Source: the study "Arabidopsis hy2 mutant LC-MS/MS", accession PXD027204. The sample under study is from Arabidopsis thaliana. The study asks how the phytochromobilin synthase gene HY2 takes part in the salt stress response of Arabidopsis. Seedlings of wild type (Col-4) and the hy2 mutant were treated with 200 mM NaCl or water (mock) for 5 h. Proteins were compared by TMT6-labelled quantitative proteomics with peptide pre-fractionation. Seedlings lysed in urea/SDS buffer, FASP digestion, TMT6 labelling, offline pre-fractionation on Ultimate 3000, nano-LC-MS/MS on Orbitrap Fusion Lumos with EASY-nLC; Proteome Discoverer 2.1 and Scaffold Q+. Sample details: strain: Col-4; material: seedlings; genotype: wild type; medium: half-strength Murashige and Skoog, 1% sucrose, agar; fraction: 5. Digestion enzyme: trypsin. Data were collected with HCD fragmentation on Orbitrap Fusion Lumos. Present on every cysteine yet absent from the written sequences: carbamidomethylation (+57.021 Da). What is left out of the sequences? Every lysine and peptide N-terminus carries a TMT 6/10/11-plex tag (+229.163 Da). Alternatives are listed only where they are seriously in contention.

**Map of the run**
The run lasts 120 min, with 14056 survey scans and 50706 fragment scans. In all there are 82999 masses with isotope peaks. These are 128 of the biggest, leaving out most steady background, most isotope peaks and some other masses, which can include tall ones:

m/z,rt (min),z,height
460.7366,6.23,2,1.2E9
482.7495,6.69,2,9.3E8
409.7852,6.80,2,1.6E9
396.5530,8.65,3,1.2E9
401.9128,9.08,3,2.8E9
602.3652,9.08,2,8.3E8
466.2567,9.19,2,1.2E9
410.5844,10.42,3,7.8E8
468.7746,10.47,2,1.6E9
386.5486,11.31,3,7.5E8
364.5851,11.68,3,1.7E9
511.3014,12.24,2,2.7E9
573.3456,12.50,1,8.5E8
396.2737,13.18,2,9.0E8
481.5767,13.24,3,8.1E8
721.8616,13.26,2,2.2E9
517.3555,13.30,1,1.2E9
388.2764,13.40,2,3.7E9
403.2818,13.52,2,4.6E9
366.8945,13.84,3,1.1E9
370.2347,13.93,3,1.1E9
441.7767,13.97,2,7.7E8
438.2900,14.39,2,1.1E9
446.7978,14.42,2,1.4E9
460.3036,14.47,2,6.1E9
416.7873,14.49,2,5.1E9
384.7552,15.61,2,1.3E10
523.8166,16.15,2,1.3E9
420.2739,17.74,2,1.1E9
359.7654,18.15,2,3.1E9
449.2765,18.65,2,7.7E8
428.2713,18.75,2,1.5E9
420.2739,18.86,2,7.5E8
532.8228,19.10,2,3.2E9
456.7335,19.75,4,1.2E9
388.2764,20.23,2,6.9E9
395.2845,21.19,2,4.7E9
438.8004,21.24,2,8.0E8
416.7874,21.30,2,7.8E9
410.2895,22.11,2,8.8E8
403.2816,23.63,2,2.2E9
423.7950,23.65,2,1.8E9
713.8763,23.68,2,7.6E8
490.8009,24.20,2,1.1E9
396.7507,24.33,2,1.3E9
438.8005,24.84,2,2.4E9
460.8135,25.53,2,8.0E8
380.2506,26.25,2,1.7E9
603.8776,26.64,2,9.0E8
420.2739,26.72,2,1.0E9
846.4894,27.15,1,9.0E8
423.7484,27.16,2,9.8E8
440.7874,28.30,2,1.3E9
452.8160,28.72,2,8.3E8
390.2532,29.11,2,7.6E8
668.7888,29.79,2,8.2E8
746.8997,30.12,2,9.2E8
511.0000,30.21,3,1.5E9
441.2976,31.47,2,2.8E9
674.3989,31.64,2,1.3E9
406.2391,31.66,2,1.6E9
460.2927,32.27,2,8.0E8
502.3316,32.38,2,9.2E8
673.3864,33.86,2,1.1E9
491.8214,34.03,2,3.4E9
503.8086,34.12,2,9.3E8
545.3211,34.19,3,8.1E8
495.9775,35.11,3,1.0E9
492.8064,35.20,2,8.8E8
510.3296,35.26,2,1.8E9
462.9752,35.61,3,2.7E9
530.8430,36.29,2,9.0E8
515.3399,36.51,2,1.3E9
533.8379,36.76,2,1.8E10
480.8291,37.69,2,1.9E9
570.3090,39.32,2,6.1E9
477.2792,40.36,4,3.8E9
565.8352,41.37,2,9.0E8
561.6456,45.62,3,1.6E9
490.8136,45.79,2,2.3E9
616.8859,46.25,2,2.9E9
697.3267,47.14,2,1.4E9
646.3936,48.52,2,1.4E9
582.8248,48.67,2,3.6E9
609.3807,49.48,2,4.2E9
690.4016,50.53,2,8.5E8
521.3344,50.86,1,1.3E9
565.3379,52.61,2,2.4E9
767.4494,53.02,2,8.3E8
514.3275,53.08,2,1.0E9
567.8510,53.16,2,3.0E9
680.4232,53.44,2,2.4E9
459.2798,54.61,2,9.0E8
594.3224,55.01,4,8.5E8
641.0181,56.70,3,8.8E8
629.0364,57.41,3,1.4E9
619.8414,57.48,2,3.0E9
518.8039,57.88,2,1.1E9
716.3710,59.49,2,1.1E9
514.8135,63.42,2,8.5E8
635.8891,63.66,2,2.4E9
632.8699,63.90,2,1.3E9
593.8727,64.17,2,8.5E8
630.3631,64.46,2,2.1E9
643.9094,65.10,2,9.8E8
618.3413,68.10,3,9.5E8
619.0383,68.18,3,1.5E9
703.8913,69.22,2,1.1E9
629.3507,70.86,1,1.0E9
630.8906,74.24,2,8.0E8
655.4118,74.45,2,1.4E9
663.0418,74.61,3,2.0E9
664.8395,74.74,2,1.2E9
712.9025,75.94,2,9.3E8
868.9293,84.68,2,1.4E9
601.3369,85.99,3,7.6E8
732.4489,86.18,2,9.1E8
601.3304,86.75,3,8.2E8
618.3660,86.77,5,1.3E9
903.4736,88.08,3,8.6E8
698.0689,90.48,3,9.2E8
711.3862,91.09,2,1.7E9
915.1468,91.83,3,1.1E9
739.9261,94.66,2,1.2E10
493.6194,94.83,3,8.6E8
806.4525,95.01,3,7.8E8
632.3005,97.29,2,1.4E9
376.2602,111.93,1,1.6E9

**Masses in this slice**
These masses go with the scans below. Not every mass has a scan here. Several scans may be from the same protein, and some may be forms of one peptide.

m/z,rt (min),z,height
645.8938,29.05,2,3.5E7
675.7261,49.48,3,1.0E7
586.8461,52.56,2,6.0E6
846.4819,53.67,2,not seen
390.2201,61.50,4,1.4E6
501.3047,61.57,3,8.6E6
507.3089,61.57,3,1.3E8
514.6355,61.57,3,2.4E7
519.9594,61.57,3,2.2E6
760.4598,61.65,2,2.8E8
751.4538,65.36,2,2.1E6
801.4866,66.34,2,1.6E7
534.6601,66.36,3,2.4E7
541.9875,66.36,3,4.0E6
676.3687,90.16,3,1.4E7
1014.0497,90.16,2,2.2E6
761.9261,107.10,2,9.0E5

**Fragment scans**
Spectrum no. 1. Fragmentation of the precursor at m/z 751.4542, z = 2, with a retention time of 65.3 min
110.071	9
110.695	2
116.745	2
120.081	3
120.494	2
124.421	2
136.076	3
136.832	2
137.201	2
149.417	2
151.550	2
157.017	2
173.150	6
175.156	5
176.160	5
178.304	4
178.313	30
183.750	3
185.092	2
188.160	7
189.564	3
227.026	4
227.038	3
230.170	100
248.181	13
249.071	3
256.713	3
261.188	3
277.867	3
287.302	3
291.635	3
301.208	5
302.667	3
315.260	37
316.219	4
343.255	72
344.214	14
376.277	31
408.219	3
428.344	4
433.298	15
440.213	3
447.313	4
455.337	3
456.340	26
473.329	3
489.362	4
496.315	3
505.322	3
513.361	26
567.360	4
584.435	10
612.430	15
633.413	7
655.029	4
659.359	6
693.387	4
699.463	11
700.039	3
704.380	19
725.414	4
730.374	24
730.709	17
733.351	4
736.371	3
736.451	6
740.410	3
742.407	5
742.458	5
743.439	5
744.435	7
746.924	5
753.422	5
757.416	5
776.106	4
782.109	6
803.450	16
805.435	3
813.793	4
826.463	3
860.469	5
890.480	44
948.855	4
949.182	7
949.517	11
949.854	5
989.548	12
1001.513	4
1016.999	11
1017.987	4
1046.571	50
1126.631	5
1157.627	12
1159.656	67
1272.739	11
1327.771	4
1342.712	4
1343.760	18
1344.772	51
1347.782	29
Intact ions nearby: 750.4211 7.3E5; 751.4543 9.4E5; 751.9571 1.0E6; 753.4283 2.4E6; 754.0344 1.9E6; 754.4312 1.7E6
Proposed peptides:
* IIGVSVD(-h2o)SSGK: 45%
* IIGVSVDS(-h2o)SGK: 20%
* IIGVSVDSS(-h2o)GK: 20%
These differ only in where the modification sits.
Source protein: Glycine dehydrogenase (decarboxylating) 2, mitochondrial (GLDP2, O80988)
Peak identities (top candidate): whole tag (230.170), a1+ (315.260), b1+ (343.255), y1+ (376.277), a2+ (428.344), y2+ (433.298), b2+ (456.340), b3+ (513.361), a4+ (584.435), b4+ (612.430), b5+ (699.463), y5+ (704.380), y6+ (803.450), y7+ (890.480), y8+ (989.548), y9+ (1046.571), b10+ (1126.631), y10+ (1159.656)

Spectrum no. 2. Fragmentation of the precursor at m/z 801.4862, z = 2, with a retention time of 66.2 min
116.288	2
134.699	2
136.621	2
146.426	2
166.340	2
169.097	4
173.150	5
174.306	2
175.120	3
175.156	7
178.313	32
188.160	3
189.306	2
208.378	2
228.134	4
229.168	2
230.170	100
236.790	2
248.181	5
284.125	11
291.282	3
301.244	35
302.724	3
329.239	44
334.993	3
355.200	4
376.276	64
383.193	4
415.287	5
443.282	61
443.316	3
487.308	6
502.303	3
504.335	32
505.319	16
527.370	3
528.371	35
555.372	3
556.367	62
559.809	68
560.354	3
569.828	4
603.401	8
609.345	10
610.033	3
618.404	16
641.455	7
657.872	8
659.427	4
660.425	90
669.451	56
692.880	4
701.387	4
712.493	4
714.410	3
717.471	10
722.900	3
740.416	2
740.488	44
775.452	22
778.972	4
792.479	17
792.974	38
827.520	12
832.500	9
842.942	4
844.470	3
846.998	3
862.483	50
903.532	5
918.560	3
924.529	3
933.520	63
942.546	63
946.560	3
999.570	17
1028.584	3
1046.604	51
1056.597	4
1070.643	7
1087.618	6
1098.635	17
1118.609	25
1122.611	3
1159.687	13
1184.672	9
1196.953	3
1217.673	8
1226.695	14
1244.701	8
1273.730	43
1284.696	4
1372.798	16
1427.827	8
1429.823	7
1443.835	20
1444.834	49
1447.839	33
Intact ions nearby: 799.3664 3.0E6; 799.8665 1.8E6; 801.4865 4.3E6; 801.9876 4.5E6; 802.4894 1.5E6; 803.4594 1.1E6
Proposed peptides:
* VNILASDGVQK: 99%
Source protein: Protease Do-like 8, chloroplastic (DEGP8, Q9LU10)
Peak identities: internal NI (228.134), whole tag (230.170), a1+ (301.244), b1+ (329.239), y1+ (376.276), a2+ (415.287), b2+ (443.282), y2-NH3+ (487.308), y2+ (504.335), a3+ (528.371), b3+ (556.367), y3+ (603.401), a4+ (641.455), y4+ (660.425), b4+ (669.451), a5+ (712.493), b5+ (740.488), y5+ (775.452), precursor-H2O++ (792.479), precursor-NH3++ (792.974), b6+ (827.520), y6-H2O+ (844.470), y6+ (862.483), b7-H2O+ (924.529), y7+ (933.520), b7+ (942.546), b8+ (999.570), y8+ (1046.604), a9+ (1070.643), b9+ (1098.635), y9+ (1159.687), b10+ (1226.695), y10+ (1273.730)
Probably co-isolated: KETEGDVPSPADVIEK [z=3] - y2+ (505.319), y3+ (618.404), y4+ (717.471), y5+ (832.500), y6+ (903.532), b4+ (946.560), y8+ (1087.618), b6+ (1118.609), y9+ (1184.672), b7+ (1217.673)

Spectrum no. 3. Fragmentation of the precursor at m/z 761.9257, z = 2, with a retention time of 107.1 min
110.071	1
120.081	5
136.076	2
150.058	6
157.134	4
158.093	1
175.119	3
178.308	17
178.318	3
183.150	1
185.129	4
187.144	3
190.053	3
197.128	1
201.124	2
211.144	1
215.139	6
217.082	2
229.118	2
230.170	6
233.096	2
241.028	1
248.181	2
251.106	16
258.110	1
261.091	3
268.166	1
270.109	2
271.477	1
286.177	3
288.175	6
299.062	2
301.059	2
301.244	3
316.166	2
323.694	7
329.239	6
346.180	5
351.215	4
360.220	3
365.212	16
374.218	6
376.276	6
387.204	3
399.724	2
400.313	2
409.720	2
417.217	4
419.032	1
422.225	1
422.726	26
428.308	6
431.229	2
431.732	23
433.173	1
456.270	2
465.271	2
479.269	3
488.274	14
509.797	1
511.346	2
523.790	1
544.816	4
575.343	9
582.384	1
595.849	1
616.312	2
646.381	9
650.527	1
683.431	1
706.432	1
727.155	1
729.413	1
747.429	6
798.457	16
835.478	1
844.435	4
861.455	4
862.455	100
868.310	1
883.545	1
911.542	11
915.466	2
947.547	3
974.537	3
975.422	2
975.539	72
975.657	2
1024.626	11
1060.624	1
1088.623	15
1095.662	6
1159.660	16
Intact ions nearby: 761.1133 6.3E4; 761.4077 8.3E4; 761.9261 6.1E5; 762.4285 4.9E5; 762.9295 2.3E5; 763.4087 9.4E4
Proposed peptides:
* VVM(ox)ATDLLALTM: 99%
Source protein: Glycine dehydrogenase (decarboxylating) 2, mitochondrial (GLDP2, O80988)
Peak identities: y1+ (150.058), internal LA-CO (157.134), internal LA (185.129), internal LT-CO (187.144), internal LT-H2O (197.128), internal DL-CO (201.124), internal LT (215.139), internal TD (217.082), internal DL (229.118), whole tag (230.170), y2-H2O+ (233.096), y2+ (251.106), internal ALT-H2O (268.166), internal ALT (286.177), a1+ (301.244), b1+ (329.239), y3-H2O+ (346.180), a2+ (400.313), y4-H2O+ (417.217), b2+ (428.308), b3-CH4SO+ (511.346), b3+ (575.343), b4-CH4SO+ (582.384), b4+ (646.381), b5-CH4SO+ (683.431), b5-H2O+ (729.413), b5+ (747.429), b6-CH4SO+ (798.457), b6+ (862.455), b7-CH4SO+ (911.542), a7+ (947.547), b7+ (975.539), b8-CH4SO+ (1024.626), a8+ (1060.624), b8+ (1088.623), b9-CH4SO+ (1095.662), b9+ (1159.660)

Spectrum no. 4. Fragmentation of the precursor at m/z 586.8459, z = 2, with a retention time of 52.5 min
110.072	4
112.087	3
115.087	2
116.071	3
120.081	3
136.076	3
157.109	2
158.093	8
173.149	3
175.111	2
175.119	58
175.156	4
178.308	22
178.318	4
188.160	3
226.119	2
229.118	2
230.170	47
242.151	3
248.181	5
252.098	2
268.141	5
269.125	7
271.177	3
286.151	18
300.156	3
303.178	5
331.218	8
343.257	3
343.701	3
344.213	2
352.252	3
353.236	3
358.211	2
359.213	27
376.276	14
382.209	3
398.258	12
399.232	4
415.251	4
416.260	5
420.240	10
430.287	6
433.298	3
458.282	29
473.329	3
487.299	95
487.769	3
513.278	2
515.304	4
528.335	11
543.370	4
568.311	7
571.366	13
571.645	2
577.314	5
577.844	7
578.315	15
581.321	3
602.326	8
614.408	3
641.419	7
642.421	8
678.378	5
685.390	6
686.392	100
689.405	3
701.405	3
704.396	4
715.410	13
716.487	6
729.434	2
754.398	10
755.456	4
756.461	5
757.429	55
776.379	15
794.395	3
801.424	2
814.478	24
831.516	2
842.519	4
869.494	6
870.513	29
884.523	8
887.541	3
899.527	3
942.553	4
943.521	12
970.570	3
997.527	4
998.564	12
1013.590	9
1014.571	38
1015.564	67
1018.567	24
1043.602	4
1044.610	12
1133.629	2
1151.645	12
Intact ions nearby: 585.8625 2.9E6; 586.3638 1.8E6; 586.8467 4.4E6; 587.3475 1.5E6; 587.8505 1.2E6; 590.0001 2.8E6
Proposed peptides:
* EVIDALQR: 99%
Source protein: Mitochondrial metalloendopeptidase OMA1 (OMA1, Q9FLI5)
Peak identities: R-NH3 immonium (112.087), y1-H2O+ (157.109), y1-NH3+ (158.093), y1+ (175.119), internal ID (229.118), whole tag (230.170), internal LQ (242.151), y2-NH3+ (286.151), internal IDA (300.156), y2+ (303.178), a1+ (331.218), y6++ (358.211), b1+ (359.213), y3-NH3+ (399.232), y3+ (416.260), a2+ (430.287), b2+ (458.282), y4+ (487.299), a3+ (543.370), b3+ (571.366), precursor-H2O++ (577.844), y5+ (602.326), b4+ (686.392), y6+ (715.410), a5+ (729.434), b5+ (757.429), y7+ (814.478), a6+ (842.519), b6+ (870.513), b7+ (998.564)
Probably co-isolated: GGALINQLR [z=2] - b2+ (344.213), b3+ (415.251), b4+ (528.335), b5+ (641.419), b6+ (755.456)

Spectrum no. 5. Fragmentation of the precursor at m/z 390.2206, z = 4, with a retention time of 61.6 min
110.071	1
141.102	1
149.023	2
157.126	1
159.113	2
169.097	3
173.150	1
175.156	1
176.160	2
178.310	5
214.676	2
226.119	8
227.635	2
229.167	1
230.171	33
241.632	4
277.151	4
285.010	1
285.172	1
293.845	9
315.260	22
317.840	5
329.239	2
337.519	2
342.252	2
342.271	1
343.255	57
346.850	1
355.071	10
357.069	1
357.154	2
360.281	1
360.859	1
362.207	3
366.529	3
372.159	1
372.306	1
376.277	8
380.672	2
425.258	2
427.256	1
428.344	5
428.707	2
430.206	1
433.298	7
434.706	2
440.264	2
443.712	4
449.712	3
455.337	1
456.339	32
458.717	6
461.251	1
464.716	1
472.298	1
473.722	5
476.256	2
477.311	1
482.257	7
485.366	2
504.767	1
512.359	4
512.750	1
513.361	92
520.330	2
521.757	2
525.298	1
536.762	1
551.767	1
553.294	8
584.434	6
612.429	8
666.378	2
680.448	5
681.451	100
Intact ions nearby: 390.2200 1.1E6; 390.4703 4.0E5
Proposed peptides:
* IIGVSVDSSGK + a calcium ion in place of two protons (+37.947 Da) (site open): 90%
Source protein: Glycine dehydrogenase (decarboxylating) 2, mitochondrial (GLDP2, O80988)
Peak identities: whole tag (230.171), a1+ (315.260), b1+ (343.255), y5-NH3++ (372.159), y1+ (376.277), y5++ (380.672), a2+ (428.344), y6++ (430.206), y2+ (433.298), b2+ (456.339), y7-H2O++ (464.716), y7++ (473.722), a3+ (485.366), b3+ (513.361), y3+ (520.330), y9++ (551.767), a4+ (584.434), b4+ (612.429), b5-H2O+ (681.451)

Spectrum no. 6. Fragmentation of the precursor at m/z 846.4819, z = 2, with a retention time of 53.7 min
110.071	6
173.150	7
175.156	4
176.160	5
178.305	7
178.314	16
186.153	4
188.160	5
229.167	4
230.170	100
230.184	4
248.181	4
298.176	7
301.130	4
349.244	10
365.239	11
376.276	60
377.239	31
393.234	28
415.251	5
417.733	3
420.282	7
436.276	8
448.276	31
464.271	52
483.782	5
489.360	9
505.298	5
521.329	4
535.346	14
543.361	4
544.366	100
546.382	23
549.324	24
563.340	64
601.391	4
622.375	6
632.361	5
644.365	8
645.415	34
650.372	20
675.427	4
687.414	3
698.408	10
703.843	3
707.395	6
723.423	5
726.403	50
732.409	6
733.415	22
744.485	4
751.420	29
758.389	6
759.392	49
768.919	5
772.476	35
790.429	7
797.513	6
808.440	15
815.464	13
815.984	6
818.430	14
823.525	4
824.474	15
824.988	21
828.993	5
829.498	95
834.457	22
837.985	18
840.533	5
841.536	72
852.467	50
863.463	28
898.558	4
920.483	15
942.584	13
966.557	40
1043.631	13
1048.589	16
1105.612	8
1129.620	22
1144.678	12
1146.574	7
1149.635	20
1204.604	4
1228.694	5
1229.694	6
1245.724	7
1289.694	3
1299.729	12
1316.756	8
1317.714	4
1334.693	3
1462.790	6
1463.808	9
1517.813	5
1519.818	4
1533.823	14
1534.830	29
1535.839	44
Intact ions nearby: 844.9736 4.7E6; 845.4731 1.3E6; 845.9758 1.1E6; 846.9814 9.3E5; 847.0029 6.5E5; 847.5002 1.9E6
Proposed peptides:
* YAVYHGPEGLK: 99%
Source protein: Glycine dehydrogenase (decarboxylating) 2, mitochondrial (GLDP2, O80988)
Peak identities: H immonium (110.071), whole tag (230.170), a1+ (365.239), y1+ (376.276), b1+ (393.234), y6++ (415.251), a2+ (436.276), b2+ (464.271), y7++ (483.782), y2+ (489.360), a3+ (535.346), y3+ (546.382), b3+ (563.340), y10++ (650.372), y4+ (675.427), a4+ (698.408), b4+ (726.403), y5+ (772.476), y6+ (829.498), b5+ (863.463), b6+ (920.483), y7+ (966.557), y8+ (1129.620), b8+ (1146.574), y9+ (1228.694), y9+ isotope (1229.694), y10+ (1299.729)

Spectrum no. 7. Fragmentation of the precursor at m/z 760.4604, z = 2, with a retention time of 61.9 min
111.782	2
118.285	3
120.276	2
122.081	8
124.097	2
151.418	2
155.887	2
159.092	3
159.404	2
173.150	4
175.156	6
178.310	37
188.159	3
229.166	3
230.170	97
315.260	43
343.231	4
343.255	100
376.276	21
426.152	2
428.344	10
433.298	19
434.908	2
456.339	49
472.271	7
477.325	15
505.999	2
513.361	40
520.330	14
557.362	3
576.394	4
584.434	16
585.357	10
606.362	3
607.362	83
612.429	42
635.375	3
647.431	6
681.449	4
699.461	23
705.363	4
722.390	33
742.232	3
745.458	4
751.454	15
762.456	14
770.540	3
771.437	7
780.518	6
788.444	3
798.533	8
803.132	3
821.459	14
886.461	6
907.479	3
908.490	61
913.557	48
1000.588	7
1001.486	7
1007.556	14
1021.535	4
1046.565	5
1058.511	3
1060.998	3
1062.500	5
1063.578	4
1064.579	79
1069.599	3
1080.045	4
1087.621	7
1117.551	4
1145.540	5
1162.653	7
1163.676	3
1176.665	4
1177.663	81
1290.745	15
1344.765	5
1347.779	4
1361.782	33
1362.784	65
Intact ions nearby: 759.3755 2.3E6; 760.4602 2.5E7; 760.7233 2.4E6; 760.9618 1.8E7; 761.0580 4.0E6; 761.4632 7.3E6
Compared with scan 5, the neutral mass is about 37.95 Da lighter. The peaks in common include that scan's b1+, b2+, b3+, b4+, y1+, y2+ and y3+.
Proposed peptides:
* IIGVSVDSSGK: 99%
Source protein: Glycine dehydrogenase (decarboxylating) 2, mitochondrial (GLDP2, O80988)
Peak identities: whole tag (230.170), a1+ (315.260), b1+ (343.255), y1+ (376.276), a2+ (428.344), y2+ (433.298), b2+ (456.339), b3+ (513.361), y3+ (520.330), a4+ (584.434), y4+ (607.362), b4+ (612.429), b5-H2O+ (681.449), b5+ (699.461), y5-NH3+ (705.363), y5+ (722.390), precursor-H2O++ (751.454), a6+ (770.540), b6-H2O+ (780.518), b6+ (798.533), y6+ (821.459), y7+ (908.490), b7+ (913.557), b8+ (1000.588), y8+ (1007.556), y9-H2O+ (1046.565), y9+ (1064.579), b9+ (1087.621), y10+ (1177.663)

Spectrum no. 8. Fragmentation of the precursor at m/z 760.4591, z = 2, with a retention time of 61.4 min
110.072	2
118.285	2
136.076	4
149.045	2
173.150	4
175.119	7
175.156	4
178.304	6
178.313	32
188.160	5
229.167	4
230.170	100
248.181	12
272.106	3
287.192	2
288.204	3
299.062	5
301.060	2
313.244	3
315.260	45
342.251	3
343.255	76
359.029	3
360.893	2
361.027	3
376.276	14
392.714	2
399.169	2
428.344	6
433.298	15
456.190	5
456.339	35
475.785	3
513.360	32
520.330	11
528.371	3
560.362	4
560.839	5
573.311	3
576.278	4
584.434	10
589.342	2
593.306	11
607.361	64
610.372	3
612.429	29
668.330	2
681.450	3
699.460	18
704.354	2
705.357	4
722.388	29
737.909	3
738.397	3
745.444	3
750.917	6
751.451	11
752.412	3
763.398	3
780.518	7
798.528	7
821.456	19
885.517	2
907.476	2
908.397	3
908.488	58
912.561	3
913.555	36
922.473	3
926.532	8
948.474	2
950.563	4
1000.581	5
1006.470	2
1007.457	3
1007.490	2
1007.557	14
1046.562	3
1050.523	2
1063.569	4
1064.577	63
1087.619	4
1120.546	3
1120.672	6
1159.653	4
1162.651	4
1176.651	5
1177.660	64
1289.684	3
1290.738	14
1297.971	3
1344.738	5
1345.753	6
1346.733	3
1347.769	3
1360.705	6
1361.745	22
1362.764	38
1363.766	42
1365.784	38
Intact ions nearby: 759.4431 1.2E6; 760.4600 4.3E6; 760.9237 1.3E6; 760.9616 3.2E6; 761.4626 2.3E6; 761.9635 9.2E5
Same precursor as scan 7. Shared peaks include that scan's y3+, y4+, y5+, y6+, y7+, y8+, y9+ and y10+.
Proposed peptides:
* IIGVSVDSSGK: 99%
Source protein: Glycine dehydrogenase (decarboxylating) 2, mitochondrial (GLDP2, O80988)
Peak identities: whole tag (230.170), a1+ (315.260), b1+ (343.255), y1+ (376.276), a2+ (428.344), y2+ (433.298), b2+ (456.339), b3+ (513.360), y3+ (520.330), a4+ (584.434), y4+ (607.361), b4+ (612.429), b5-H2O+ (681.450), b5+ (699.460), y5-NH3+ (705.357), y5+ (722.388), precursor-H2O++ (751.451), b6-H2O+ (780.518), b6+ (798.528), y6+ (821.456), y7+ (908.488), b7+ (913.555), b8+ (1000.581), y8+ (1007.557), y9-H2O+ (1046.562), y9+ (1064.577), b9+ (1087.619), y10-H2O+ (1159.653), y10+ (1177.660)

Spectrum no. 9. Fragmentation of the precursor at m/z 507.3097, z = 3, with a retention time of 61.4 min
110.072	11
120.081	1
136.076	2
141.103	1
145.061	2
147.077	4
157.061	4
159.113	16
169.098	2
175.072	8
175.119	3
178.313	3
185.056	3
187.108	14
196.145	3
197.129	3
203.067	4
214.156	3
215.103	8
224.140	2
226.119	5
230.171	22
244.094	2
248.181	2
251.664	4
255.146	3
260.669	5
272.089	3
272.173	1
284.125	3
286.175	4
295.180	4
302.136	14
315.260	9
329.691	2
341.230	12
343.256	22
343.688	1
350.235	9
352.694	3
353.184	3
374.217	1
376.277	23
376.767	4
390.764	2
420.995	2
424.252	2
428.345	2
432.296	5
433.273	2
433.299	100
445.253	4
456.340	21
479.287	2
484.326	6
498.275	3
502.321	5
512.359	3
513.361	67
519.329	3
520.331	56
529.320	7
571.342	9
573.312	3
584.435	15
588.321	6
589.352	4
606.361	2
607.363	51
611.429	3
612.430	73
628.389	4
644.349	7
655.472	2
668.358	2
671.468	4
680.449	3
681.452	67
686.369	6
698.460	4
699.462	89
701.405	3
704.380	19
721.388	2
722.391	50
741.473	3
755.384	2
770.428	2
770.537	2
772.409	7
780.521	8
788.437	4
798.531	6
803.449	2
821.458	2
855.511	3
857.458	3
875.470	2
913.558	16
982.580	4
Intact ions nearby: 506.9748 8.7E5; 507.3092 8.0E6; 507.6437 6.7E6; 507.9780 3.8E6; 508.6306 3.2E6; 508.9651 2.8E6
The same neutral mass as scan 7, at another charge and at about the same time. Recurring here: that scan's b6+, b7+, y1+, y2+, y3+, y4+, y5+ and y6+.
Proposed peptides:
* IIGVSVDSSGK: 99%
Source protein: Glycine dehydrogenase (decarboxylating) 2, mitochondrial (GLDP2, O80988)
Peak identities: internal SG (145.061), internal SS-CO (147.077), internal SS-H2O (157.061), internal VS-CO (159.113), internal VS-H2O (169.098), internal SS (175.072), internal DS-H2O (185.056), internal VS (187.108), internal DS (203.067), internal VD (215.103), whole tag (230.171), y3-H2O++ (251.664), y3++ (260.669), internal SVD-H2O (284.125), internal VSV (286.175), y4-H2O++ (295.180), internal SVD (302.136), a1+ (315.260), b1+ (343.256), y5-H2O++ (352.694), y5-NH3++ (353.184), y1+ (376.277), a2+ (428.345), y2+ (433.299), b2+ (456.340), y3-H2O+ (502.321), b3+ (513.361), y3+ (520.331), a4+ (584.435), y4-H2O+ (589.352), y4+ (607.363), b4+ (612.430), a5+ (671.468), b5-H2O+ (681.452), b5+ (699.462), y5-H2O+ (704.380), y5+ (722.391), a6+ (770.537), b6-H2O+ (780.521), b6+ (798.531), y6-H2O+ (803.449), y6+ (821.458), b7+ (913.558), b8-H2O+ (982.580)

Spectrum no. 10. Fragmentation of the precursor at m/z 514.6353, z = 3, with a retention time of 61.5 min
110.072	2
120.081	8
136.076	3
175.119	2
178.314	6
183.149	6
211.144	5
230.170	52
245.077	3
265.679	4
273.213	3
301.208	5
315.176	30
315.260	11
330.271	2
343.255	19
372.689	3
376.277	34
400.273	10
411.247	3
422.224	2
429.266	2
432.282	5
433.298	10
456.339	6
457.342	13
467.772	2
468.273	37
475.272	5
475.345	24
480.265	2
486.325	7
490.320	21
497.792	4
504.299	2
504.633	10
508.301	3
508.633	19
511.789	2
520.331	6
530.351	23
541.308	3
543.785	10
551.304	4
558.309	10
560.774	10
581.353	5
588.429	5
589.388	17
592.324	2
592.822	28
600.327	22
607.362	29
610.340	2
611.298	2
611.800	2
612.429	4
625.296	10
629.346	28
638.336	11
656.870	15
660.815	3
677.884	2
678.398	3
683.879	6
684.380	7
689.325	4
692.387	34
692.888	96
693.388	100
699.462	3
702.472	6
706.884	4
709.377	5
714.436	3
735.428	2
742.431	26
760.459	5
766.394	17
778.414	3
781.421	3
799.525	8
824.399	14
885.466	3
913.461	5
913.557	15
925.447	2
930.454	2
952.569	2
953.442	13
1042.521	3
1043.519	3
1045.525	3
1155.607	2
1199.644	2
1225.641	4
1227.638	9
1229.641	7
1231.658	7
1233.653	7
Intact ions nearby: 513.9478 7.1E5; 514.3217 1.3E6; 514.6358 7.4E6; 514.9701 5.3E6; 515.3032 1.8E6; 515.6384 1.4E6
Proposed peptides: unassigned

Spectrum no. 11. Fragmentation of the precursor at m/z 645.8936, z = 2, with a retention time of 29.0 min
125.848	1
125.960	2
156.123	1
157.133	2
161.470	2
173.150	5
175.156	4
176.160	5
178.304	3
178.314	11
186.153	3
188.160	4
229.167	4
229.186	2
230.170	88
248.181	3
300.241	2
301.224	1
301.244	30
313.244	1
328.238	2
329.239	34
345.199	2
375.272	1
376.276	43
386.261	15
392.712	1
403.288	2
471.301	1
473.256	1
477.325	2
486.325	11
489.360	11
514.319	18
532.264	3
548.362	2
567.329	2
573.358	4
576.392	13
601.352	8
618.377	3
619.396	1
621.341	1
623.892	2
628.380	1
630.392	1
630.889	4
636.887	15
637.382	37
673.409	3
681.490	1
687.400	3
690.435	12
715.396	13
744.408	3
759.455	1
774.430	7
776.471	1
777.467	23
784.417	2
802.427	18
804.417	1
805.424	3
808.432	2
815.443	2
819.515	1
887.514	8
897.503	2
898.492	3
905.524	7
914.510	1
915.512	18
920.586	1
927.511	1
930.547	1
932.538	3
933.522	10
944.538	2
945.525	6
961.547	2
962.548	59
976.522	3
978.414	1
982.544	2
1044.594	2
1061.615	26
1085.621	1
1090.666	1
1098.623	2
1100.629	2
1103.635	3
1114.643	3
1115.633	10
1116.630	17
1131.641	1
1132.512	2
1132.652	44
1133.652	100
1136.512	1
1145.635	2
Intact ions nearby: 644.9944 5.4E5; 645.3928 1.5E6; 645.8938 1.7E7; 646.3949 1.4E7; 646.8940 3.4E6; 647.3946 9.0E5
Proposed peptides:
* VGQSNSLK: 99%
Source protein: Protease Do-like 8, chloroplastic (DEGP8, Q9LU10)
Peak identities: whole tag (230.170), a1+ (301.244), b1+ (329.239), y1+ (376.276), b2+ (386.261), a3+ (486.325), y2+ (489.360), b3+ (514.319), a4+ (573.358), y3+ (576.392), b4+ (601.352), precursor-H2O++ (636.887), precursor-NH3++ (637.382), y4-NH3+ (673.409), a5+ (687.400), y4+ (690.435), b5+ (715.396), y5-H2O+ (759.455), a6+ (774.430), y5+ (777.467), b6-H2O+ (784.417), b6+ (802.427), y6-H2O+ (887.514), b7-H2O+ (897.503), b7-NH3+ (898.492), y6+ (905.524), b7+ (915.512), y7-H2O+ (944.538), y7-NH3+ (945.525), y7+ (962.548)
Probably co-isolated: DQSLAATK [z=2] - b2+ (473.256), y2+ (477.325), y3+ (548.362), y4+ (619.396), b5+ (744.408), b6+ (815.443), y6+ (819.515)

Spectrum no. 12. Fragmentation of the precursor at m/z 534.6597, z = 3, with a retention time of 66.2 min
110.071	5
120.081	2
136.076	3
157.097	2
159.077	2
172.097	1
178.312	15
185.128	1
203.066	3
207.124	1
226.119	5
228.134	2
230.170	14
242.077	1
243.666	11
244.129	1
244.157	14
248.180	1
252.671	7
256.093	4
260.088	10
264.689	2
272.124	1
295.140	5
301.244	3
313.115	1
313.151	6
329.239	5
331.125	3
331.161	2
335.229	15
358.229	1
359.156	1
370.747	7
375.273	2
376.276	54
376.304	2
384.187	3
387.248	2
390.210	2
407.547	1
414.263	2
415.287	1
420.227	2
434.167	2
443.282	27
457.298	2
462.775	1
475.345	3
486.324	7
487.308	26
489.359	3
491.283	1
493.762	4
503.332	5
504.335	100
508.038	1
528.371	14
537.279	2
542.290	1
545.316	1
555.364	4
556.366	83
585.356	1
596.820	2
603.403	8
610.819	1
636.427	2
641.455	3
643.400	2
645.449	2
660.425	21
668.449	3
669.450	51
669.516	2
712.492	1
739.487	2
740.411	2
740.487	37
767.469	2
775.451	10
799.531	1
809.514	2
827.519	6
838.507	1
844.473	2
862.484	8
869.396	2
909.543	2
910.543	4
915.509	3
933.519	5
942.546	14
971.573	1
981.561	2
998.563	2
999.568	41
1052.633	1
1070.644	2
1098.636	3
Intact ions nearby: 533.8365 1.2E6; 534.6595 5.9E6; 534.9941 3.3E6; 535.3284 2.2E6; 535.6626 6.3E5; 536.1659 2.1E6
The same neutral mass as scan 2, in a different charge state and at about the same time. The peaks in common include that scan's b9+, y1+, y2+, y3+, y4+, y5+, y6+ and y7+.
Proposed peptides:
* VNILASDGVQK: 99%
Source protein: Protease Do-like 8, chloroplastic (DEGP8, Q9LU10)
Peak identities: internal GV (157.097), internal AS (159.077), internal LA (185.128), internal SD (203.066), internal NI (228.134), whole tag (230.170), internal SDG-H2O (242.077), y2-NH3++ (244.157), y2++ (252.671), internal SDG (260.088), internal DGV (272.124), a1+ (301.244), b1+ (329.239), internal ASDG (331.125), internal SDGV (359.156), y1+ (376.276), a2+ (415.287), b2+ (443.282), y2-H2O+ (486.324), y2-NH3+ (487.308), y2+ (504.335), a3+ (528.371), b3+ (556.366), y3+ (603.403), a4+ (641.455), y4-NH3+ (643.400), y4+ (660.425), b4+ (669.450), a5+ (712.492), b5+ (740.487), y5+ (775.451), b6-H2O+ (809.514), b6+ (827.519), y6-H2O+ (844.473), y6+ (862.484), y7-H2O+ (915.509), y7+ (933.519), b7+ (942.546), a8+ (971.573), b8-H2O+ (981.561), b8+ (999.568), a9+ (1070.644), b9+ (1098.636)

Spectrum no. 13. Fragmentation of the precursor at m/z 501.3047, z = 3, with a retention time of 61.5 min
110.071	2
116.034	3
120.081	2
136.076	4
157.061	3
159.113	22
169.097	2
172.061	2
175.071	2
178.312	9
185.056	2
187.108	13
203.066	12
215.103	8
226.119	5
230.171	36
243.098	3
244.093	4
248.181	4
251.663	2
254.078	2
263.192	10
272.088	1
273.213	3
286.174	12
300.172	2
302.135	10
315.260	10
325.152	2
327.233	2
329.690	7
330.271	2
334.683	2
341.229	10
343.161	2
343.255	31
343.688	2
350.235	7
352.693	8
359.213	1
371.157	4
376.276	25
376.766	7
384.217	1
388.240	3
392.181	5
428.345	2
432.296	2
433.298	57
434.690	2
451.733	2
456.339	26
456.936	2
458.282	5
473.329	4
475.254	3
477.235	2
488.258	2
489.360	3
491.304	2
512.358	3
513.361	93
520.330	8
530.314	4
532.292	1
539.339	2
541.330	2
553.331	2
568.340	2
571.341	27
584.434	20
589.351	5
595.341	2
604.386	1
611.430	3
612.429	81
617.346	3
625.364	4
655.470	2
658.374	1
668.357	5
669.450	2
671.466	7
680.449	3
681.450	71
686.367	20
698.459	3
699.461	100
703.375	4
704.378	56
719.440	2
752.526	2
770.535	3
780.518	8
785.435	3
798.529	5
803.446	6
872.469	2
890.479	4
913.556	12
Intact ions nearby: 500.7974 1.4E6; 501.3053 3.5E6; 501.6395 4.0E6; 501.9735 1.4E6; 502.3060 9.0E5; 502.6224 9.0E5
Against scan 8, this peptide measures about 18.01 Da lighter. The peaks in common include scan 8's b3+, b4+, b5+, b6+, b7+, y1+, y2+ and y3+. Shifted by that mass: scan 8's y4+ to 589.351, y5+ to 704.378, y6+ to 803.446, y7+ to 890.479.
Proposed peptides:
* IIGVSVDS(-h2o)SGK: 85%
* IIGVSVDSS(-h2o)GK: 5%
These differ only in where the modification sits.
Source protein: Glycine dehydrogenase (decarboxylating) 2, mitochondrial (GLDP2, O80988)
Peak identities (top candidate): internal S(-h2o)S (157.061), internal VS-CO (159.113), internal VS-H2O (169.097), internal DS(-h2o) (185.056), internal VS (187.108), internal VD (215.103), whole tag (230.171), y3-H2O++ (251.663), internal DS(-h2o)S-H2O (254.078), internal DS(-h2o)S (272.088), y4-H2O++ (286.174), internal SVD (302.135), a1+ (315.260), b1+ (343.255), y5-H2O++ (343.688), y5++ (352.693), internal SVDS(-h2o) (371.157), y1+ (376.276), a2+ (428.345), y2+ (433.298), b2+ (456.339), b3+ (513.361), y3+ (520.330), y4-H2O+ (571.341), a4+ (584.434), y4+ (589.351), b4+ (612.429), a5+ (671.466), b5-H2O+ (681.450), y5-H2O+ (686.367), b5+ (699.461), y5+ (704.378), a6+ (770.535), b6-H2O+ (780.518), y6-H2O+ (785.435), b6+ (798.529), y6+ (803.446), y7-H2O+ (872.469), y7+ (890.479), b7+ (913.556)

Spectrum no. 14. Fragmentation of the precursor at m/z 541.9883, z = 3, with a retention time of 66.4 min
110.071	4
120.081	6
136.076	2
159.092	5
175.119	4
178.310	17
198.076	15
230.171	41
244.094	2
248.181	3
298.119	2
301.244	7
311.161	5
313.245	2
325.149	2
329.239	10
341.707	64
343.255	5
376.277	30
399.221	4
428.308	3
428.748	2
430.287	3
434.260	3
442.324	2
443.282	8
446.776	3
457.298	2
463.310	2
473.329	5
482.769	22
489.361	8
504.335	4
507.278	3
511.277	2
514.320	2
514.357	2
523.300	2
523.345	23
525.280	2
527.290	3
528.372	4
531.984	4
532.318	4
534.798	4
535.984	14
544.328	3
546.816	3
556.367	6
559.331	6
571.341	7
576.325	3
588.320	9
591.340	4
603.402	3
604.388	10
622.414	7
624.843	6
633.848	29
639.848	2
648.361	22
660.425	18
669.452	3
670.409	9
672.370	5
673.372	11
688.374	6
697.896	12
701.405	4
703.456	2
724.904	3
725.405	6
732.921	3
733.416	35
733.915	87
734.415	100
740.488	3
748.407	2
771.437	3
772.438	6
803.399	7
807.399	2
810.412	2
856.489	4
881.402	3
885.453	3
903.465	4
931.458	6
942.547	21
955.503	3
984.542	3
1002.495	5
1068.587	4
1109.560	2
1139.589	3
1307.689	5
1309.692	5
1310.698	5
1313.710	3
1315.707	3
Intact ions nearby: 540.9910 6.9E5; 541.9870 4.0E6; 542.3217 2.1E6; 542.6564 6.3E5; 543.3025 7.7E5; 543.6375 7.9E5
Against scan 2, this peptide measures about 21.99 Da heavier. The peaks in common include scan 2's b2+, b3+, b4+, b5+, y1+, y2+, y3+ and y4+. Moved by the same mass: that scan's y7+ to 955.503, y8+ to 1068.587.
Proposed peptides:
* VNILASDGVQK with a sodium ion in place of a proton (+21.982 Da); the site is not settled: 90%
Source protein: Protease Do-like 8, chloroplastic (DEGP8, Q9LU10)
Peak identities: whole tag (230.171), a1+ (301.244), b1+ (329.239), y1+ (376.277), y5++ (399.221), b2+ (443.282), y2+ (504.335), a3+ (528.372), y8++ (534.798), precursor-H2O+++ (535.984), b3+ (556.367), y9++ (591.340), y3+ (603.402), y10-NH3++ (639.848), y10++ (648.361), y4+ (660.425), b4+ (669.452), b5+ (740.488), y7+ (955.503), y8+ (1068.587)

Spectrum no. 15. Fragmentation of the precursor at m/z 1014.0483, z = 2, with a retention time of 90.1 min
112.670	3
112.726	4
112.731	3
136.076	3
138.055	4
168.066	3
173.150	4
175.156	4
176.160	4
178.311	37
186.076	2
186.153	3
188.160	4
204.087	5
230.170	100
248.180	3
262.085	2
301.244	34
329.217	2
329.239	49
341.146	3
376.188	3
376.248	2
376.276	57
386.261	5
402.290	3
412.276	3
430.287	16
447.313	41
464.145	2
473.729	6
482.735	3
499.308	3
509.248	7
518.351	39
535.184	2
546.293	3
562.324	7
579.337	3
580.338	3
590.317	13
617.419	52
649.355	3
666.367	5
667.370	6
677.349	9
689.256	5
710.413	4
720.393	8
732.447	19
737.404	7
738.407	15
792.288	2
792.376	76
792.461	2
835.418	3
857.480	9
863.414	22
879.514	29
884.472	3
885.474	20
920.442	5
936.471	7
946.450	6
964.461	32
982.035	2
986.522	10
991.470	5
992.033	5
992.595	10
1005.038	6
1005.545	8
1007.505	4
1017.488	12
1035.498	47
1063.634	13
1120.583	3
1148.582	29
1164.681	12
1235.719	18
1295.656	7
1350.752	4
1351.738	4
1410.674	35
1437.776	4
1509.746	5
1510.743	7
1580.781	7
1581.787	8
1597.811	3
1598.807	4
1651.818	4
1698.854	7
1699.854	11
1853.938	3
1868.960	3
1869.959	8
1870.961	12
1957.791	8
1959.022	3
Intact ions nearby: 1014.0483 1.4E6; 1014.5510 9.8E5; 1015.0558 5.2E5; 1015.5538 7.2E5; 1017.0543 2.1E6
Proposed peptides:
* VTCSDATAIFDVAAK: 99%
Source protein: Glycine dehydrogenase (decarboxylating) 2, mitochondrial (GLDP2, O80988)
Peak identities: whole tag (230.170), internal TC (262.085), a1+ (301.244), b1+ (329.239), internal IFD (376.188), y1+ (376.276), a2+ (402.290), b2-H2O+ (412.276), b2+ (430.287), y2+ (447.313), internal TCSD (464.145), y3+ (518.351), a3+ (562.324), b3+ (590.317), y4+ (617.419), a4+ (649.355), y11-NH3++ (667.370), b4+ (677.349), y5+ (732.447), b5+ (792.376), a6+ (835.418), b6+ (863.414), y6+ (879.514), a7+ (936.471), b7-H2O+ (946.450), b7+ (964.461), y7+ (992.595), precursor-H2O++ (1005.038), precursor-H2O++ isotope (1005.545), a8+ (1007.505), b8-H2O+ (1017.488), b8+ (1035.498), y8+ (1063.634), a9+ (1120.583), b9+ (1148.582), y9+ (1164.681), y10+ (1235.719), b10+ (1295.656), y11+ (1350.752), b11+ (1410.674), y12+ (1437.776), b12+ (1509.746), b12+ isotope (1510.743), b13+ (1580.781), b13+ isotope (1581.787), y13+ (1597.811), y13+ isotope (1598.807), b14+ (1651.818), y14+ (1698.854), y14+ isotope (1699.854)

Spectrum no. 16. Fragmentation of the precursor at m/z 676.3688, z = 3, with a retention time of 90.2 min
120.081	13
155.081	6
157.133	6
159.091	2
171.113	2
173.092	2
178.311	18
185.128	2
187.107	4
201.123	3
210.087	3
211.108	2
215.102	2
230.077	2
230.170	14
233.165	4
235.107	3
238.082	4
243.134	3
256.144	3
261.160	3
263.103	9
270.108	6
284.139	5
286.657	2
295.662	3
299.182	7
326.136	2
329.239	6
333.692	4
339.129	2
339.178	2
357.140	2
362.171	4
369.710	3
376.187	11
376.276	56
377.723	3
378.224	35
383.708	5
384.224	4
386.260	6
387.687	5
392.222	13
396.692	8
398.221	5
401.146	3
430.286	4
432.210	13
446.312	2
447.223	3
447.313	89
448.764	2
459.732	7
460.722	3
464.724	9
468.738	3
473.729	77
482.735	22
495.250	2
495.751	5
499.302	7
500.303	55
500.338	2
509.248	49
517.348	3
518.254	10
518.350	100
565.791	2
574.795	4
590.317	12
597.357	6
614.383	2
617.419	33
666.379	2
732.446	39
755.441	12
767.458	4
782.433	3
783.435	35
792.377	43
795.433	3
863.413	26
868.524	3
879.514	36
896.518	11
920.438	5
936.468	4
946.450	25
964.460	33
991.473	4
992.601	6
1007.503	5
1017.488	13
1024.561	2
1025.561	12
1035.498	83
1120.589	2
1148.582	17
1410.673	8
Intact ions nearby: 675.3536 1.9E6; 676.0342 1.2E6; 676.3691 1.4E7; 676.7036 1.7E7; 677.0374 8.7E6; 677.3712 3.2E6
Same neutral mass as scan 15, in a different charge state and at about the same time. Recurring here: that scan's b11+, y1+, y2+, y3+, y4+, y5+, y6+ and y7+.
Proposed peptides:
* VTCSDATAIFDVAAK: 99%
Source protein: Glycine dehydrogenase (decarboxylating) 2, mitochondrial (GLDP2, O80988)
Peak identities: F immonium (120.081), internal AT-H2O (155.081), internal AI-CO (157.133), internal VA (171.113), internal AT (173.092), internal AI (185.128), internal DV-CO (187.107), internal DV (215.102), whole tag (230.170), internal IF-CO (233.165), internal FD-CO (235.107), internal IF (261.160), internal FD (263.103), b1+ (329.239), internal FDV (362.171), internal IFD (376.187), y1+ (376.276), b2+ (430.286), internal AIFD (447.223), y2+ (447.313), y3-H2O+ (500.338), y3+ (518.350), b3+ (590.317), y4+ (617.419), y5+ (732.446), b5+ (792.377), b6+ (863.413), y6+ (879.514), a7+ (936.468), b7-H2O+ (946.450), b7+ (964.460), y7+ (992.601), a8+ (1007.503), b8-H2O+ (1017.488), b8+ (1035.498), a9+ (1120.589), b9+ (1148.582), b11+ (1410.673)

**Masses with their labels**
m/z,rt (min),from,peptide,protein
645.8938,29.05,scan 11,VGQSNSLK,DEGP8
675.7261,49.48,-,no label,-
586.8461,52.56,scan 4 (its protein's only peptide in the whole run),EVIDALQR,OMA1 (rests on one peptide)
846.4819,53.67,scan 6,YAVYHGPEGLK,GLDP2
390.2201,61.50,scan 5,IIGVSVDSSGK with a calcium ion in place of two protons (+37.947 Da) (unlocalised),GLDP2
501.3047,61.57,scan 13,IIGVSVDS(-h2o)SGK (site uncertain),GLDP2
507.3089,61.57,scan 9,IIGVSVDSSGK,GLDP2
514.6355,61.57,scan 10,no label,-
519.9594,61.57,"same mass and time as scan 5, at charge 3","IIGVSVDSSGK plus a calcium ion in place of two protons (+37.947 Da), site not determined",GLDP2
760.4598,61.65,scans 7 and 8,IIGVSVDSSGK,GLDP2
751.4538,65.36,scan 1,IIGVSVD(-h2o)SSGK (site uncertain),GLDP2
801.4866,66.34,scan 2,VNILASDGVQK,DEGP8
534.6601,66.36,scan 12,VNILASDGVQK,DEGP8
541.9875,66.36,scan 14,VNILASDGVQK with a sodium ion in place of a proton (+21.982 Da); the site is not settled,DEGP8
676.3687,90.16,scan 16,VTCSDATAIFDVAAK,GLDP2
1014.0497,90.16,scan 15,VTCSDATAIFDVAAK,GLDP2
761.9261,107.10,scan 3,VVM(ox)ATDLLALTM,GLDP2

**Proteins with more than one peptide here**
- Scans 1, 3, 5, 6, 7, 8, 9, 13, 15 and 16: 4 peptides of Glycine dehydrogenase (decarboxylating) 2, mitochondrial (GLDP2, O80988). These scans cover residues 316-327, 374-384, 421-431 and 467-481 of its 1044 residues.
- Scans 2, 11, 12 and 14: 2 peptides of Protease Do-like 8, chloroplastic (DEGP8, Q9LU10). These scans cover residues 190-200 and 232-239 of its 448 residues.